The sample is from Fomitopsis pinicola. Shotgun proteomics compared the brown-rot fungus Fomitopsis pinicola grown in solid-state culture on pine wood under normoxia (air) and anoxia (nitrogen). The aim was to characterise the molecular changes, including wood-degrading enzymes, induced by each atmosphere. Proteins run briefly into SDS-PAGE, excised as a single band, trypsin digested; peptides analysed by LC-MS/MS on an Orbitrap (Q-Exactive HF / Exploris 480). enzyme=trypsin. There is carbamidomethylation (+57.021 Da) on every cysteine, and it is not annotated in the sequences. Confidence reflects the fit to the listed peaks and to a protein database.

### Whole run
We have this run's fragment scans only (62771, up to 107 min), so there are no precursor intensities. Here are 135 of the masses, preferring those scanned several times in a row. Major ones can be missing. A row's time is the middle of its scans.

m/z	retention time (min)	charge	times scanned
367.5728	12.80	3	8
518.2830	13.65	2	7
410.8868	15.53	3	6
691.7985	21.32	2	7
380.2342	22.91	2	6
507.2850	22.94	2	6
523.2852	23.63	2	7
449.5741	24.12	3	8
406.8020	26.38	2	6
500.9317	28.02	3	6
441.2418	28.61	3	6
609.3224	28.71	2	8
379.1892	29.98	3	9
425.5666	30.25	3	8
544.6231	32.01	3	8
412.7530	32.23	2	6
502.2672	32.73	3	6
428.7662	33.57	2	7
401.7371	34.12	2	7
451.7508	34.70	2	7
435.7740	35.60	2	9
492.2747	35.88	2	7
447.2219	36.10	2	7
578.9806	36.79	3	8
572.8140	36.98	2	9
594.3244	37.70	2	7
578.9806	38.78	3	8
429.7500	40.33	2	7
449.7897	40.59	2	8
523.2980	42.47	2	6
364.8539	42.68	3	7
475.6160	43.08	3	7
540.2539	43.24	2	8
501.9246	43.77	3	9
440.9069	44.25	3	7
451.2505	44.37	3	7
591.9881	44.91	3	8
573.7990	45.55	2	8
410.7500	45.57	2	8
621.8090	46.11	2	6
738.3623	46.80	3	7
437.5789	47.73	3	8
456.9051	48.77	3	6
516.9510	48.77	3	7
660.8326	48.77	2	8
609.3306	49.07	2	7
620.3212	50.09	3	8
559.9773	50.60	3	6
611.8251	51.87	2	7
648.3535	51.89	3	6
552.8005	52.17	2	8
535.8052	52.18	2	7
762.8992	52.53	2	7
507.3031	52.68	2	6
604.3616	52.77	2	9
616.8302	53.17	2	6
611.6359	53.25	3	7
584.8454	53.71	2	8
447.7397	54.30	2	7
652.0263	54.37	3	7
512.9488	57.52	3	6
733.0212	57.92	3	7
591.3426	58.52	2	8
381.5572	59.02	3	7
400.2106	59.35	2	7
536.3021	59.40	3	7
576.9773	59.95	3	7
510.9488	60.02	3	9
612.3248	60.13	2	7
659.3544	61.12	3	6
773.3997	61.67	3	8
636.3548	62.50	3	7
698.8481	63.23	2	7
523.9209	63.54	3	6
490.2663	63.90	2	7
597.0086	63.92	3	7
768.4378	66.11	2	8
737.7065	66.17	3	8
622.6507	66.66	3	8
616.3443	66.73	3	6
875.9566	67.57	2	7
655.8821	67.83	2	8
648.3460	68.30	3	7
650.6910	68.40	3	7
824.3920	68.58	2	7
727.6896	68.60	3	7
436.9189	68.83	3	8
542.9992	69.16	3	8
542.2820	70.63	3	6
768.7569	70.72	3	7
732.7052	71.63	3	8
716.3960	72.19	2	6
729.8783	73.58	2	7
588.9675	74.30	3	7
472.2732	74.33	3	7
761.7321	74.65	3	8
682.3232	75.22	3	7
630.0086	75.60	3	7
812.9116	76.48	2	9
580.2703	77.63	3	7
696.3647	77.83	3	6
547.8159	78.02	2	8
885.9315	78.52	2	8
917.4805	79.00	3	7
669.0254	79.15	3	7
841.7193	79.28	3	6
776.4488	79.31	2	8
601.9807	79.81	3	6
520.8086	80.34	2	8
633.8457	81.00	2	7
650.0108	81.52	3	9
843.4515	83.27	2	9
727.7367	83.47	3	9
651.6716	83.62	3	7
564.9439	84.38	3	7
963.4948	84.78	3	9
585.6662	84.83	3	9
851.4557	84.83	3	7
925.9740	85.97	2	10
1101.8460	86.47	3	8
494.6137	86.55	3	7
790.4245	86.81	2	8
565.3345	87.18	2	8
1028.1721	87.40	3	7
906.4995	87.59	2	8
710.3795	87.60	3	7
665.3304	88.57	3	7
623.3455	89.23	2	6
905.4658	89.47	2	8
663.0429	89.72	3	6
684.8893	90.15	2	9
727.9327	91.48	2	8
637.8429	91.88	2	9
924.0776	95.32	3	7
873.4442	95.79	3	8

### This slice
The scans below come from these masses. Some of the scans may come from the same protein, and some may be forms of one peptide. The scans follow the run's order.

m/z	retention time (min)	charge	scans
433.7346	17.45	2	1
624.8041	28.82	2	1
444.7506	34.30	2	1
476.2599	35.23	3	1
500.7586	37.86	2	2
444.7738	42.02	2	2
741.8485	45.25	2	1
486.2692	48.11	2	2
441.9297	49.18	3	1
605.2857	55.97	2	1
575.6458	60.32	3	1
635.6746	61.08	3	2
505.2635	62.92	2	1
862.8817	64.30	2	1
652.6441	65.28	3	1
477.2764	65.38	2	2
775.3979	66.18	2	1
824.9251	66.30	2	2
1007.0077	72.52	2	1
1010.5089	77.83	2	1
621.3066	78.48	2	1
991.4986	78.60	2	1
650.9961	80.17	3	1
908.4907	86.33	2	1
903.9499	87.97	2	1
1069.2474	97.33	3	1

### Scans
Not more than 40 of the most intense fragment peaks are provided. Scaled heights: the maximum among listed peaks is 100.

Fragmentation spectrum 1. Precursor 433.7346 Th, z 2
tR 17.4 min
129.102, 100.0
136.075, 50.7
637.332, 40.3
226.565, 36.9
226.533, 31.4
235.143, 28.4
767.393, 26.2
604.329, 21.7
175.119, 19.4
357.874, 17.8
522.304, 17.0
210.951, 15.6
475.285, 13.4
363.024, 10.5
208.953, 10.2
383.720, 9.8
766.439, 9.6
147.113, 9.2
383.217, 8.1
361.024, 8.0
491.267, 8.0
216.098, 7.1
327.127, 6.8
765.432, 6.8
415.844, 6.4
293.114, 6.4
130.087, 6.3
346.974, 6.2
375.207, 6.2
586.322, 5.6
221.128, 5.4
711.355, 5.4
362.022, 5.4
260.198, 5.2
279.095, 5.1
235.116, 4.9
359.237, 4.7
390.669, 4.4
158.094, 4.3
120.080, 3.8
Ion assignments: {"147.113": "y1", "260.198": "y2", "475.285": "y4", "604.329": "y5", "767.393": "y6", "129.102": "y1-H2O", "130.087": "y1-NH3", "586.322": "y5-H2O", "235.143": "a2", "136.075": "imm(Y)"}
Rank 1: VYESQLK (99%)

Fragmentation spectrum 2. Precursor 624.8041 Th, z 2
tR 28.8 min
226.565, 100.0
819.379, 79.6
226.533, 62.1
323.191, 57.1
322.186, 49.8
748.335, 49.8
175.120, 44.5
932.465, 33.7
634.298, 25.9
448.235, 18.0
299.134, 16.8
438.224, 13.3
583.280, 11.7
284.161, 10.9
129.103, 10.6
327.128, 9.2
Ion assignments: {"175.120": "y1", "448.235": "y3", "634.298": "y5", "748.335": "y6", "819.379": "y7", "932.465": "y8", "299.134": "b4-H2O"}
Rank 1: GASTLANADCIR (99%)

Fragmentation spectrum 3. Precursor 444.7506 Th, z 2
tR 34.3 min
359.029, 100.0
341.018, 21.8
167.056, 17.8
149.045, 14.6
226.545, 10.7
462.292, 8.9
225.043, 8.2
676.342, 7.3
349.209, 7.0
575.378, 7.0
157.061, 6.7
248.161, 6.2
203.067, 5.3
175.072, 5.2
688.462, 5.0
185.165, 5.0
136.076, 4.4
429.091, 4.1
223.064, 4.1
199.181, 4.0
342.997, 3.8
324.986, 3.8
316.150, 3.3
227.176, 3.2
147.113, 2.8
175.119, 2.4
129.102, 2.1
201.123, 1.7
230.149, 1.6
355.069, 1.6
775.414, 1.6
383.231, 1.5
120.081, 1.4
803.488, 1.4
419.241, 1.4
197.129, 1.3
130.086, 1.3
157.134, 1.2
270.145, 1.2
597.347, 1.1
Ion assignments: {"175.119": "y1", "419.241": "y3", "676.342": "y6", "775.414": "y7", "185.165": "a2", "120.081": "imm(F)"}
Rank 1: IVGAEPFR (90%)

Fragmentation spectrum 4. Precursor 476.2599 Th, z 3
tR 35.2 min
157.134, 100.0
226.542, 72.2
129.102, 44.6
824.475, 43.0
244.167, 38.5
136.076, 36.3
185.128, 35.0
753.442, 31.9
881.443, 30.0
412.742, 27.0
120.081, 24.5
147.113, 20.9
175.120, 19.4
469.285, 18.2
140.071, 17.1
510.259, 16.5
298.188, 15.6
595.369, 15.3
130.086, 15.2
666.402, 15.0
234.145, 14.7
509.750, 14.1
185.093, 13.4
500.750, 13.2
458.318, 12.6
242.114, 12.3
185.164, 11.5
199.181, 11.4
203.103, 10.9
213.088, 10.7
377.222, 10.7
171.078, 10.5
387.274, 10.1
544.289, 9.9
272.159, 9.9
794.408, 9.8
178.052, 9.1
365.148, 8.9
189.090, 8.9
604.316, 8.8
Ion assignments: {"175.120": "y1", "387.274": "y3", "595.369": "y5", "298.188": "y5++", "666.402": "y6", "753.442": "y7", "377.222": "y7++", "824.475": "y8", "412.742": "y8++", "469.285": "y9++", "213.088": "b2-H2O", "203.103": "a2", "272.159": "int. SAL"}
Rank 1: ETTSALASAHALVR (99%)

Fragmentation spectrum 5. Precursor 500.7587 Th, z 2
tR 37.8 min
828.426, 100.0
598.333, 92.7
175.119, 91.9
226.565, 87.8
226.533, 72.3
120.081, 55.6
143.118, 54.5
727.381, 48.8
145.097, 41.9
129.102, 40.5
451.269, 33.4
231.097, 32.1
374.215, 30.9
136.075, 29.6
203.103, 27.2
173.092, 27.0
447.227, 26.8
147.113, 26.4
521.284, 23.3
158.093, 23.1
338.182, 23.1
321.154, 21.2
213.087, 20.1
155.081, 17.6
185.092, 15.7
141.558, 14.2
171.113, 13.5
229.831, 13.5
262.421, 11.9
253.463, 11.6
Ion assignments: {"175.119": "y1", "338.182": "y2", "451.269": "y3", "598.333": "y4", "727.381": "y5", "828.426": "y6", "173.092": "b2", "158.093": "y1-NH3", "321.154": "y2-NH3", "155.081": "b2-H2O", "145.097": "a2", "185.092": "int. TT-H2O", "203.103": "int. TT", "213.087": "int. TE-H2O", "231.097": "int. TE", "120.081": "imm(F)", "136.075": "imm(Y)"}
Rank 1: ATTEFIYR (99%)

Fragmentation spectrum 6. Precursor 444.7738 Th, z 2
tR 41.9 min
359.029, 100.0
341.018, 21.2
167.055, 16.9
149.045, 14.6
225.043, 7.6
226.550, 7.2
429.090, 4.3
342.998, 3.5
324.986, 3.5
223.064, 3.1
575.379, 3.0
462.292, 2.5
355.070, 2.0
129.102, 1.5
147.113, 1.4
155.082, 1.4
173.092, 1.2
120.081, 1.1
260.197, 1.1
Ion assignments: {"147.113": "y1", "260.197": "y2", "462.292": "y4", "575.379": "y5", "129.102": "y1-H2O", "173.092": "a2"}
Rank 1: EAILTTLK (90%)

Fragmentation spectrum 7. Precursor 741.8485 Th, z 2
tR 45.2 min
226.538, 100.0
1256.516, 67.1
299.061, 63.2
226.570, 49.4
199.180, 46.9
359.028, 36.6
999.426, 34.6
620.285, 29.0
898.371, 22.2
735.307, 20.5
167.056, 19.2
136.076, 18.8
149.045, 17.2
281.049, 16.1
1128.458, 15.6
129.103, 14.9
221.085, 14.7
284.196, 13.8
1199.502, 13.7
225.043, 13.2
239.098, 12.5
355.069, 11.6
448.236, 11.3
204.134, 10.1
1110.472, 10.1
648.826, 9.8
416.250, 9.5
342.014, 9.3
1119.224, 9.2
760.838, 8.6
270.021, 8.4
Ion assignments: {"448.236": "y4", "620.285": "y6", "735.307": "y7", "898.371": "y8", "999.426": "y9", "1128.458": "y10", "1199.502": "y11", "1256.516": "y12", "284.196": "b3", "199.180": "a2", "136.076": "imm(Y)"}
Rank 1: IIGAETYDGDAMAR (99%)

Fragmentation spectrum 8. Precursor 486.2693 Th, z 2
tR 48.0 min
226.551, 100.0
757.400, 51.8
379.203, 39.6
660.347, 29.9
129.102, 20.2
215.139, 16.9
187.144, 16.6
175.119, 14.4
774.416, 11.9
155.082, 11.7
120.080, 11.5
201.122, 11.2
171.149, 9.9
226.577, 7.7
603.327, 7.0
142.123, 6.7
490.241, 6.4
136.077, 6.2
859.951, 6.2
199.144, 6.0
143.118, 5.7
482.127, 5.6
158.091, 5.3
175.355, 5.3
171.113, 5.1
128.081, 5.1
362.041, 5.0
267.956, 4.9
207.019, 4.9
Ion assignments: {"175.119": "y1", "490.241": "y3", "603.327": "y4", "660.347": "y5", "757.400": "y6", "379.203": "y6++", "215.139": "b2", "158.091": "y1-NH3", "187.144": "a2", "143.118": "int. GL-CO", "155.082": "int. PG", "171.113": "int. GL"}
Rank 1: ITPGLWER (99%)

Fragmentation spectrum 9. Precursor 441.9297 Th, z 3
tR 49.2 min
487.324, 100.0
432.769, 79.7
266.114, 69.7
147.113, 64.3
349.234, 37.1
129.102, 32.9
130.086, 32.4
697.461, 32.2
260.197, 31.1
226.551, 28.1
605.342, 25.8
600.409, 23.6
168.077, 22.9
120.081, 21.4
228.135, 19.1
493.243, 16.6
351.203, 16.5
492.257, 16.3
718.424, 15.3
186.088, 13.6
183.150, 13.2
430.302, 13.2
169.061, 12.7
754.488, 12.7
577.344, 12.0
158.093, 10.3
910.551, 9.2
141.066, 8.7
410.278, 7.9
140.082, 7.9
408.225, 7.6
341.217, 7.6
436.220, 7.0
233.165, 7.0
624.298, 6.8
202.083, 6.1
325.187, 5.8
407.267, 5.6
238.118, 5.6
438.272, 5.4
Ion assignments: {"910.551": "y8", "158.093": "y1-NH3"}
Rank 1: LSNVSAITHIIR (60%); alternatively something unlisted (40%)

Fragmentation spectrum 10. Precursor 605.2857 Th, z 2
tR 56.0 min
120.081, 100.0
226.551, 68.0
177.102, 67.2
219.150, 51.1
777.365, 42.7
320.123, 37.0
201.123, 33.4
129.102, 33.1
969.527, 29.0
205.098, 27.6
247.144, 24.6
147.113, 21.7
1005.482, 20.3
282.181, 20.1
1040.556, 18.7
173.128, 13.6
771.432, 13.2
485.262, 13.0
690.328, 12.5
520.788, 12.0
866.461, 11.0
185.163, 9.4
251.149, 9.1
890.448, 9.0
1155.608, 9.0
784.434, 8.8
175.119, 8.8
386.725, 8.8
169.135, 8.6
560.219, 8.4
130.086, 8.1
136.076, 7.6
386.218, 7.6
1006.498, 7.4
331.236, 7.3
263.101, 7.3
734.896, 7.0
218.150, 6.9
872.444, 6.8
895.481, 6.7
Ion assignments: {"147.113": "y1", "218.150": "y2", "331.236": "y3", "690.328": "y6", "777.365": "y7", "890.448": "y8", "1005.482": "y9", "205.098": "b2", "320.123": "b3", "129.102": "y1-H2O", "130.086": "y1-NH3", "201.123": "y2-NH3", "872.444": "y8-H2O", "177.102": "a2", "263.101": "int. FD", "120.081": "imm(F)"}
Rank 1: GFDISDDELAK (99%)

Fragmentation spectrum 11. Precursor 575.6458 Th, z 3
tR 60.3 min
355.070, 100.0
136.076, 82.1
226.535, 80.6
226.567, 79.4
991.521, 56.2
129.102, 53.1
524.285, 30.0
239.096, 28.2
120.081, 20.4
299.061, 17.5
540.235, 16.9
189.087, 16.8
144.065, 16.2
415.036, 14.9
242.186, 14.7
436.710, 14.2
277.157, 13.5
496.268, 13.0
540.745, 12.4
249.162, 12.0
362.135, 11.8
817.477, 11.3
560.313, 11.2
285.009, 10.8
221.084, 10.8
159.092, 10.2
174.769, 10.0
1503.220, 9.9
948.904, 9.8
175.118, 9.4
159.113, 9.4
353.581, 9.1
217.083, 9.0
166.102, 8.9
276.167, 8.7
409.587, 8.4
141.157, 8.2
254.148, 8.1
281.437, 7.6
Ion assignments: {"175.118": "y1", "276.167": "y2", "524.285": "y4", "991.521": "y9", "496.268": "y9++", "560.313": "y10++", "217.083": "b2", "362.135": "b3-H2O", "189.087": "a2", "120.081": "imm(F)", "136.076": "imm(Y)"}
Rank 1: DTYILKPSSPVTFTR (90%)

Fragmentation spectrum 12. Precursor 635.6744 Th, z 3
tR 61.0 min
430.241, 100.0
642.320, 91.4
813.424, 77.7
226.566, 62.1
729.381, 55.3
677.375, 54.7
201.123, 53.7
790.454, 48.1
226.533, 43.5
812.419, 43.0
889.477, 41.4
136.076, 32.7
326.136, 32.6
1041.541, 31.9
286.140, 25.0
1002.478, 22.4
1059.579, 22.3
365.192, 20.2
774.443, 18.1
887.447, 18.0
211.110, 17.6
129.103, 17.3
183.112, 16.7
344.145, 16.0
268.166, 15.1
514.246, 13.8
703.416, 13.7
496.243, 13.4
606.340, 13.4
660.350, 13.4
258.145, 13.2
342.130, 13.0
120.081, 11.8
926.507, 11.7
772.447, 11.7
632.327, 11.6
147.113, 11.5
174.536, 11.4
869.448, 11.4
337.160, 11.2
Ion assignments: {"147.113": "y1", "632.327": "y5", "729.381": "y6", "365.192": "y6++", "887.447": "y8", "1002.478": "y9", "337.160": "b3", "606.340": "b6", "677.375": "b7", "790.454": "b8", "129.103": "y1-H2O", "258.145": "y2-NH3", "812.419": "y7-H2O", "869.448": "y8-H2O", "660.350": "b7-NH3", "772.447": "b8-H2O", "286.140": "int. LDG", "342.130": "int. PED"}
Rank 1: QAHIGVALLDGTPEDLQK (99%)

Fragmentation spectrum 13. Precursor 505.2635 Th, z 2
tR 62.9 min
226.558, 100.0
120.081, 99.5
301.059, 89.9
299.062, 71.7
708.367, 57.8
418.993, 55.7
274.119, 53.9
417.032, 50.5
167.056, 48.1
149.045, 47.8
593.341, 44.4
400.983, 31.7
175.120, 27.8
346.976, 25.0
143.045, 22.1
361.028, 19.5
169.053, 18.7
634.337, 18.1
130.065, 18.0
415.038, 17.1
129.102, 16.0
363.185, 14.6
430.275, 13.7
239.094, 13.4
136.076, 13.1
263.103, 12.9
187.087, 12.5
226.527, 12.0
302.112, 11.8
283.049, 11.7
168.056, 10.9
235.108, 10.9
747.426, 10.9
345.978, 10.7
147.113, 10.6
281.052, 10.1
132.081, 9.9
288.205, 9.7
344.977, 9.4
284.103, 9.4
Ion assignments: {"147.113": "y1", "363.185": "y3", "634.337": "y6", "747.426": "y7", "263.103": "b2", "129.102": "y1-H2O", "235.108": "a2", "120.081": "imm(F)"}
Rank 1: FDLASITDK (99%)

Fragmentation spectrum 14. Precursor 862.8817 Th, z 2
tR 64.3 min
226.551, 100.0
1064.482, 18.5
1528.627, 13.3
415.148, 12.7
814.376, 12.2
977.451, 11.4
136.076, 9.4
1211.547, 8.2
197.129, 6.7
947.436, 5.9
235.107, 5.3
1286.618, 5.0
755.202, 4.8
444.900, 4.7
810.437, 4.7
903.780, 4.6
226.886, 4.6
Ion assignments: {"814.376": "y6", "977.451": "y7", "1064.482": "y8", "1211.547": "y9", "1528.627": "y12", "197.129": "b2", "415.148": "int. PSDD", "136.076": "imm(Y)"}
Rank 1: VPSDDFSYSFNYQR (90%)

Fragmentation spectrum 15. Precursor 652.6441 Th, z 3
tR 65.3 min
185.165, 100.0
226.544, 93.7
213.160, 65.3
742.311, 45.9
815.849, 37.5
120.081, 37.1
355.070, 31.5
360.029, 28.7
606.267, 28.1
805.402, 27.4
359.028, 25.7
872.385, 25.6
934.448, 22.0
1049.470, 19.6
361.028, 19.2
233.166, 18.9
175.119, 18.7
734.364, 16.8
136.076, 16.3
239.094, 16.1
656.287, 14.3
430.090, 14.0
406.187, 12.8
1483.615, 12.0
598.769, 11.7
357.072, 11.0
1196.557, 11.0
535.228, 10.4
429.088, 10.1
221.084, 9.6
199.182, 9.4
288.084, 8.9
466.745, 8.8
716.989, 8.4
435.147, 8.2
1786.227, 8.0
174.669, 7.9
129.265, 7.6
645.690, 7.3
Ion assignments: {"175.119": "y1", "406.187": "y3", "535.228": "y4", "606.267": "y5", "734.364": "y6", "805.402": "y7", "934.448": "y8", "1049.470": "y9", "598.769": "y10++", "656.287": "y11++", "1483.615": "y13", "742.311": "y13++", "815.849": "y14++", "872.385": "y15++", "213.160": "b2", "185.165": "a2", "288.084": "int. GDD", "120.081": "imm(F)"}
Rank 1: VILFGDDFDEAKAECAR (99%)

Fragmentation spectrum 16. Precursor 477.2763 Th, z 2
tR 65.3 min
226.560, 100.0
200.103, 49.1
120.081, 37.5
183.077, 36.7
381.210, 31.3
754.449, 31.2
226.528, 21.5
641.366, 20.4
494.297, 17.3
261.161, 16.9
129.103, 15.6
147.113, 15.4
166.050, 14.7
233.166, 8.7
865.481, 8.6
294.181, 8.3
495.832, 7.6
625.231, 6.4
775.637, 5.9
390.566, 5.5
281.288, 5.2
Ion assignments: {"147.113": "y1", "294.181": "y2", "381.210": "y3", "494.297": "y4", "641.366": "y5", "754.449": "y6", "200.103": "b2", "129.103": "y1-H2O", "865.481": "y7-NH3", "183.077": "b2-NH3", "233.166": "int. IF-CO", "261.161": "int. IF", "120.081": "imm(F)"}
Rank 1: AQIFLSFK (99%)

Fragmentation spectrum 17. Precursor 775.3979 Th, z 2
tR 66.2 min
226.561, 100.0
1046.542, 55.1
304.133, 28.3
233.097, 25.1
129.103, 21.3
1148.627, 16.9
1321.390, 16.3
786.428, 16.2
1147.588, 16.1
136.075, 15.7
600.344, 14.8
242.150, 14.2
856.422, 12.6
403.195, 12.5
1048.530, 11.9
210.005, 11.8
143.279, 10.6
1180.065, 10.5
Ion assignments: {"786.428": "y6", "1046.542": "y8", "1147.588": "y9", "233.097": "b2", "304.133": "b3", "403.195": "b4", "242.150": "int. IQ", "136.075": "imm(Y)"}
Rank 1: TMAVTPYPIQCLR (90%)

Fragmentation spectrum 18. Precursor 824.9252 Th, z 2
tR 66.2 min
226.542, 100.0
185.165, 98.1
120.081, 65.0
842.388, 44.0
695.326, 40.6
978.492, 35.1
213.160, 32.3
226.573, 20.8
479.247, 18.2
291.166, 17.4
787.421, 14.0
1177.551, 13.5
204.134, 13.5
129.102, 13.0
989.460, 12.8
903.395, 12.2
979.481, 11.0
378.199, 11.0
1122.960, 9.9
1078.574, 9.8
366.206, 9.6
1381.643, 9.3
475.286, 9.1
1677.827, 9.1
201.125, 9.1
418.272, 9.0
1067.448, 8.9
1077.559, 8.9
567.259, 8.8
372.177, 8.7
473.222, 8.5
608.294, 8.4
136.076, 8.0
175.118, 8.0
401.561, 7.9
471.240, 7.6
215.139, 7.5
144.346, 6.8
Ion assignments: {"418.272": "y4", "475.286": "y5", "978.492": "y10", "1077.559": "y11", "201.125": "b2", "129.102": "y1-H2O", "120.081": "imm(F)"}
Rank 1: VTLEEVGPFSDGTAVK (90%)

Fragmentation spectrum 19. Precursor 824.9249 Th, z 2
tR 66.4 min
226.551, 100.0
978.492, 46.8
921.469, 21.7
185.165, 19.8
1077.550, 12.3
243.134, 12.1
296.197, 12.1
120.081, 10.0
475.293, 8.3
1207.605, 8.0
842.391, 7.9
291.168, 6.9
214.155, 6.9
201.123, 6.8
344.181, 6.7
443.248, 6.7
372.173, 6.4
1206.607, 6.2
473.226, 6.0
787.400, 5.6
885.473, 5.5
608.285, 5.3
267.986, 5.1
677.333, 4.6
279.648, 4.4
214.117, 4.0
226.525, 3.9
The same precursor as scan 18 and at about the same time. The peaks in common include that scan's b2, y5, y10 and y11.
Ion assignments: {"475.293": "y5", "921.469": "y9", "978.492": "y10", "1077.550": "y11", "1206.607": "y12", "201.123": "b2", "443.248": "b4", "296.197": "b3-H2O", "344.181": "int. TLE", "473.226": "int. TLEE", "120.081": "imm(F)", "1207.605": "y12 M+1"}
Rank 1: VTLEEVGPFSDGTAVK (90%)

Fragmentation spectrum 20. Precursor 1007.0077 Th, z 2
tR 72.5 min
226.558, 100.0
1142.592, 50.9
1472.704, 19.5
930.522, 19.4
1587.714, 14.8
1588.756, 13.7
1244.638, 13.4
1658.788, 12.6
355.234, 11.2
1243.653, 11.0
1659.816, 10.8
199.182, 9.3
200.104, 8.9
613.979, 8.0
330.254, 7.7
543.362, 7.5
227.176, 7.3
Ion assignments: {"543.362": "y5", "930.522": "y9", "1142.592": "y11", "1243.653": "y12", "1472.704": "y15", "1587.714": "y16", "1658.788": "y17", "227.176": "b2", "355.234": "b3", "199.182": "a2", "200.104": "int. QA"}
Rank 1: LLQADGGDTPDGGCLGVVLR (90%)

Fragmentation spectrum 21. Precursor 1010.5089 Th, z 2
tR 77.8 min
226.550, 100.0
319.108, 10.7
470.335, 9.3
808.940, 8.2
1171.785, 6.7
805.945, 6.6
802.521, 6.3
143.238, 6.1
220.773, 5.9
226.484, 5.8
Ion assignments: {"470.335": "y4", "319.108": "b3"}
Rank 1: GTCIVNEAMLSGESTPLLK (60%); alternatively something unlisted (40%)

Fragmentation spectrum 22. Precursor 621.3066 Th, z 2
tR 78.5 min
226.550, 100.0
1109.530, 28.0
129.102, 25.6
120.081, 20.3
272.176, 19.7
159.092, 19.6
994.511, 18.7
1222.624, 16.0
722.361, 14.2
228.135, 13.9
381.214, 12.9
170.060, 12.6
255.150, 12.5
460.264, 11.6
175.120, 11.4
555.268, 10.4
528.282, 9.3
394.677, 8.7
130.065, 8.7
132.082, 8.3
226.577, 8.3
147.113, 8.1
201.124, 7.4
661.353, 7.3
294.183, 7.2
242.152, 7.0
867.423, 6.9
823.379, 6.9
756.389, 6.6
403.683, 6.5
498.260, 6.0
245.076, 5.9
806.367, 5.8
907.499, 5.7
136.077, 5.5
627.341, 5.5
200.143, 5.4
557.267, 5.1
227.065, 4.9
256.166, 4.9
Ion assignments: {"147.113": "y1", "294.183": "y2", "381.214": "y3", "528.282": "y4", "627.341": "y5", "756.389": "y6", "245.076": "b2", "129.102": "y1-H2O", "867.423": "y7-NH3", "227.065": "b2-H2O", "120.081": "imm(F)"}
Rank 1: EDLQEVFSFK (99%)

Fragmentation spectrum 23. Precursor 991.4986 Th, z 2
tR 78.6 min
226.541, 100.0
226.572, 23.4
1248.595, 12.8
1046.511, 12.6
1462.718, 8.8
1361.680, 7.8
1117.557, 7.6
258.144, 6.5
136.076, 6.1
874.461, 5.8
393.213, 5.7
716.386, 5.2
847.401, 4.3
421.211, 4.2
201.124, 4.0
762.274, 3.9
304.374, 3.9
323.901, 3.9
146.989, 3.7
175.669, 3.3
Ion assignments: {"716.386": "y7", "874.461": "y9", "1046.511": "y11", "1117.557": "y12", "1248.595": "y13", "1361.680": "y14", "1462.718": "y15", "201.124": "b2", "258.144": "b3", "421.211": "b4", "393.213": "a4", "136.076": "imm(Y)"}
Rank 1: SLGYVTLMAGDGTNDVGALK (99%)

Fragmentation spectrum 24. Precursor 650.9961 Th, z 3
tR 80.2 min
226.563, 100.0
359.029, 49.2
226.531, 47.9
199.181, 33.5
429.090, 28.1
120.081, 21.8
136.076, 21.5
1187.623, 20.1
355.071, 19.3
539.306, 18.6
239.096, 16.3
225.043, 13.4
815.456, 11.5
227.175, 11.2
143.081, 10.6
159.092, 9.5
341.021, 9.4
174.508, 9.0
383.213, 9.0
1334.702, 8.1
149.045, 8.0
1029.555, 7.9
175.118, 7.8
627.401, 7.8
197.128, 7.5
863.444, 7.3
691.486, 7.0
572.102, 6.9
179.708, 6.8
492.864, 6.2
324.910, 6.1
Ion assignments: {"175.118": "y1", "539.306": "y4", "815.456": "y6", "1029.555": "y8", "1187.623": "y10", "1334.702": "y11", "227.175": "b2", "199.181": "a2", "120.081": "imm(F)", "136.076": "imm(Y)"}
Rank 1: LISMDGFGTDVYIHLNR (90%)

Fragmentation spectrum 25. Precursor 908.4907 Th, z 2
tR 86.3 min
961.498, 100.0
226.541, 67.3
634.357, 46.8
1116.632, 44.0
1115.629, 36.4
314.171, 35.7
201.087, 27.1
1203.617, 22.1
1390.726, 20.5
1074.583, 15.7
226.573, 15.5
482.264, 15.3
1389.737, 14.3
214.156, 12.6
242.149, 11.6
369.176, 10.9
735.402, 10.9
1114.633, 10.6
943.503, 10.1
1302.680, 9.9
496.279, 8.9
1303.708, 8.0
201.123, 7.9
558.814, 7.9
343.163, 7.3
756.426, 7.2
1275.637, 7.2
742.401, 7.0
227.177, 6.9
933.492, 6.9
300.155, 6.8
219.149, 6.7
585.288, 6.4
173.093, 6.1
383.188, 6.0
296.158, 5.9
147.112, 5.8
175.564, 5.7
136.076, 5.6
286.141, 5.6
Ion assignments: {"147.112": "y1", "634.357": "y6", "735.402": "y7", "961.498": "y9", "1074.583": "y10", "1203.617": "y11", "1302.680": "y12", "1389.737": "y13", "201.087": "b2", "314.171": "b3", "742.401": "b7", "296.158": "b3-H2O", "496.279": "b5-H2O", "173.093": "a2", "201.123": "int. LS", "227.177": "int. LL", "343.163": "int. TPGS"}
Rank 1: EALLSVEIPETPGSFVK (99%)

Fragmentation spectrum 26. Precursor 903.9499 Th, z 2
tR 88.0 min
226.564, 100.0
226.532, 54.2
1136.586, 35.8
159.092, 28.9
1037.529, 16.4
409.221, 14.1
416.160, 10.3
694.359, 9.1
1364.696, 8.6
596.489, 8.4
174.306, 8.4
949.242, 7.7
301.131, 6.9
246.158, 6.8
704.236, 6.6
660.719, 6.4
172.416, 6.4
Ion assignments: {"246.158": "y2", "409.221": "y3", "694.359": "y5", "1037.529": "y8", "1136.586": "y9", "1364.696": "y11", "416.160": "int. WND", "159.092": "imm(W)"}
Rank 1: AAWNDIVQNTWVYAR (90%)

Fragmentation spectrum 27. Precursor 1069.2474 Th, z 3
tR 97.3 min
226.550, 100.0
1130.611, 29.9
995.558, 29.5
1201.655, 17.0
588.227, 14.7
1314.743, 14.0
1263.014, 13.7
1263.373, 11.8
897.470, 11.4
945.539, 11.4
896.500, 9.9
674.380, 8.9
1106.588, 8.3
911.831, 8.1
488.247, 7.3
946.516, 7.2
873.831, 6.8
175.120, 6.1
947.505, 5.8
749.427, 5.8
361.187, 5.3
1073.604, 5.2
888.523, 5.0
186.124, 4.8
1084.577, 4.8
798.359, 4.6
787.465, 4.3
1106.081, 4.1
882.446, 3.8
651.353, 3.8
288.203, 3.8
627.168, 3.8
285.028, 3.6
Ion assignments: {"175.120": "y1", "288.203": "y2", "674.380": "y6", "787.465": "y7", "888.523": "y8", "945.539": "y9", "1073.604": "y10", "1130.611": "y11", "1201.655": "y12", "1314.743": "y13", "1106.081": "y21++", "749.427": "b8", "896.500": "b9", "995.558": "b10", "946.516": "b18++", "588.227": "int. PPYDD", "1106.588": "y21++ M+1"}
Rank 1: LASAHGLVFVPPYDDPLVIAGQGTIGSEIIR (90%)

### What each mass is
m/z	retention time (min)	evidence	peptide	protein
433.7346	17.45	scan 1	VYESQLK	Endoplasmic reticulum Ca-transporting P-type ATPase (S8E5Z6)
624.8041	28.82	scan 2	GASTLANADCIR	Endoplasmic reticulum Ca-transporting P-type ATPase (S8E5Z6)
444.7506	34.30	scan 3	IVGAEPFR	Threonine dehydratase (S8EK27)
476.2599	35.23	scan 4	ETTSALASAHALVR	Endoplasmic reticulum Ca-transporting P-type ATPase (S8E5Z6)
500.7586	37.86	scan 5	ATTEFIYR	Threonine dehydratase (S8EK27)
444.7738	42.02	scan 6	EAILTTLK	Endoplasmic reticulum Ca-transporting P-type ATPase (S8E5Z6)
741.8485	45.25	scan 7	IIGAETYDGDAMAR	Threonine dehydratase (S8EK27)
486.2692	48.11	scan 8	ITPGLWER	Protein-serine/threonine kinase (S8E1W0)
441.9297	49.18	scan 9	LSNVSAITHIIR (uncertain)	Endoplasmic reticulum Ca-transporting P-type ATPase (S8E5Z6), if the peptide is right
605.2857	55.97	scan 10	GFDISDDELAK	Threonine dehydratase (S8EK27)
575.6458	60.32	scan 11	DTYILKPSSPVTFTR	Endoplasmic reticulum Ca-transporting P-type ATPase (S8E5Z6)
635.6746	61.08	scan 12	QAHIGVALLDGTPEDLQK	Endoplasmic reticulum Ca-transporting P-type ATPase (S8E5Z6)
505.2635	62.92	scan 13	FDLASITDK	Endoplasmic reticulum Ca-transporting P-type ATPase (S8E5Z6)
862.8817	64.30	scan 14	VPSDDFSYSFNYQR	Endoplasmic reticulum Ca-transporting P-type ATPase (S8E5Z6)
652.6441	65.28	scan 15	VILFGDDFDEAKAECAR	Threonine dehydratase (S8EK27)
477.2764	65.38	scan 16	AQIFLSFK	Threonine dehydratase (S8EK27)
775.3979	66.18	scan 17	TMAVTPYPIQCLR	Endoplasmic reticulum Ca-transporting P-type ATPase (S8E5Z6)
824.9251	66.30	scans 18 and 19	VTLEEVGPFSDGTAVK	Threonine dehydratase (S8EK27)
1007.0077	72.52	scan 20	LLQADGGDTPDGGCLGVVLR	Endoplasmic reticulum Ca-transporting P-type ATPase (S8E5Z6)
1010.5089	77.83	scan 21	GTCIVNEAMLSGESTPLLK (uncertain)	Endoplasmic reticulum Ca-transporting P-type ATPase (S8E5Z6), if the peptide is right
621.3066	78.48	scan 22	EDLQEVFSFK	Threonine dehydratase (S8EK27)
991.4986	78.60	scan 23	SLGYVTLMAGDGTNDVGALK	Endoplasmic reticulum Ca-transporting P-type ATPase (S8E5Z6)
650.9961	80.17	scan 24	LISMDGFGTDVYIHLNR	Protein-serine/threonine kinase (S8E1W0)
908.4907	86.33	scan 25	EALLSVEIPETPGSFVK	Threonine dehydratase (S8EK27)
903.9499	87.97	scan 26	AAWNDIVQNTWVYAR	Endoplasmic reticulum Ca-transporting P-type ATPase (S8E5Z6)
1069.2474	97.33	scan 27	LASAHGLVFVPPYDDPLVIAGQGTIGSEIIR	Threonine dehydratase (S8EK27)

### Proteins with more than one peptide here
- Scans 1, 2, 4, 6, 11, 12, 13, 14, 17, 20, 23 and 26: 12 peptides of Endoplasmic reticulum Ca-transporting P-type ATPase (FOMPIDRAFT_162650, S8E5Z6, Fomitopsis schrenkii). These scans cover residues 88-99, 118-146, 249-261, 346-365, 516-529, 773-787, 794-839, 852-858 and 904-912 of its 1212 residues. Scans 9 and 21 may belong here too.
- Scans 3, 5, 7, 10, 15, 16, 18, 19, 22, 25 and 27: 10 peptides of Threonine dehydratase (FOMPIDRAFT_1113583, S8EK27, Fomitopsis schrenkii). These scans cover residues 76-85, 151-198, 236-249, 257-280, 367-383, 392-399, 406-413 and 437-447 of its 545 residues.
- Scans 8 and 24: 2 peptides of Protein-serine/threonine kinase (FOMPIDRAFT_162408, S8E1W0, Fomitopsis schrenkii). These scans cover residues 4-11 and 418-434 of its 443 residues.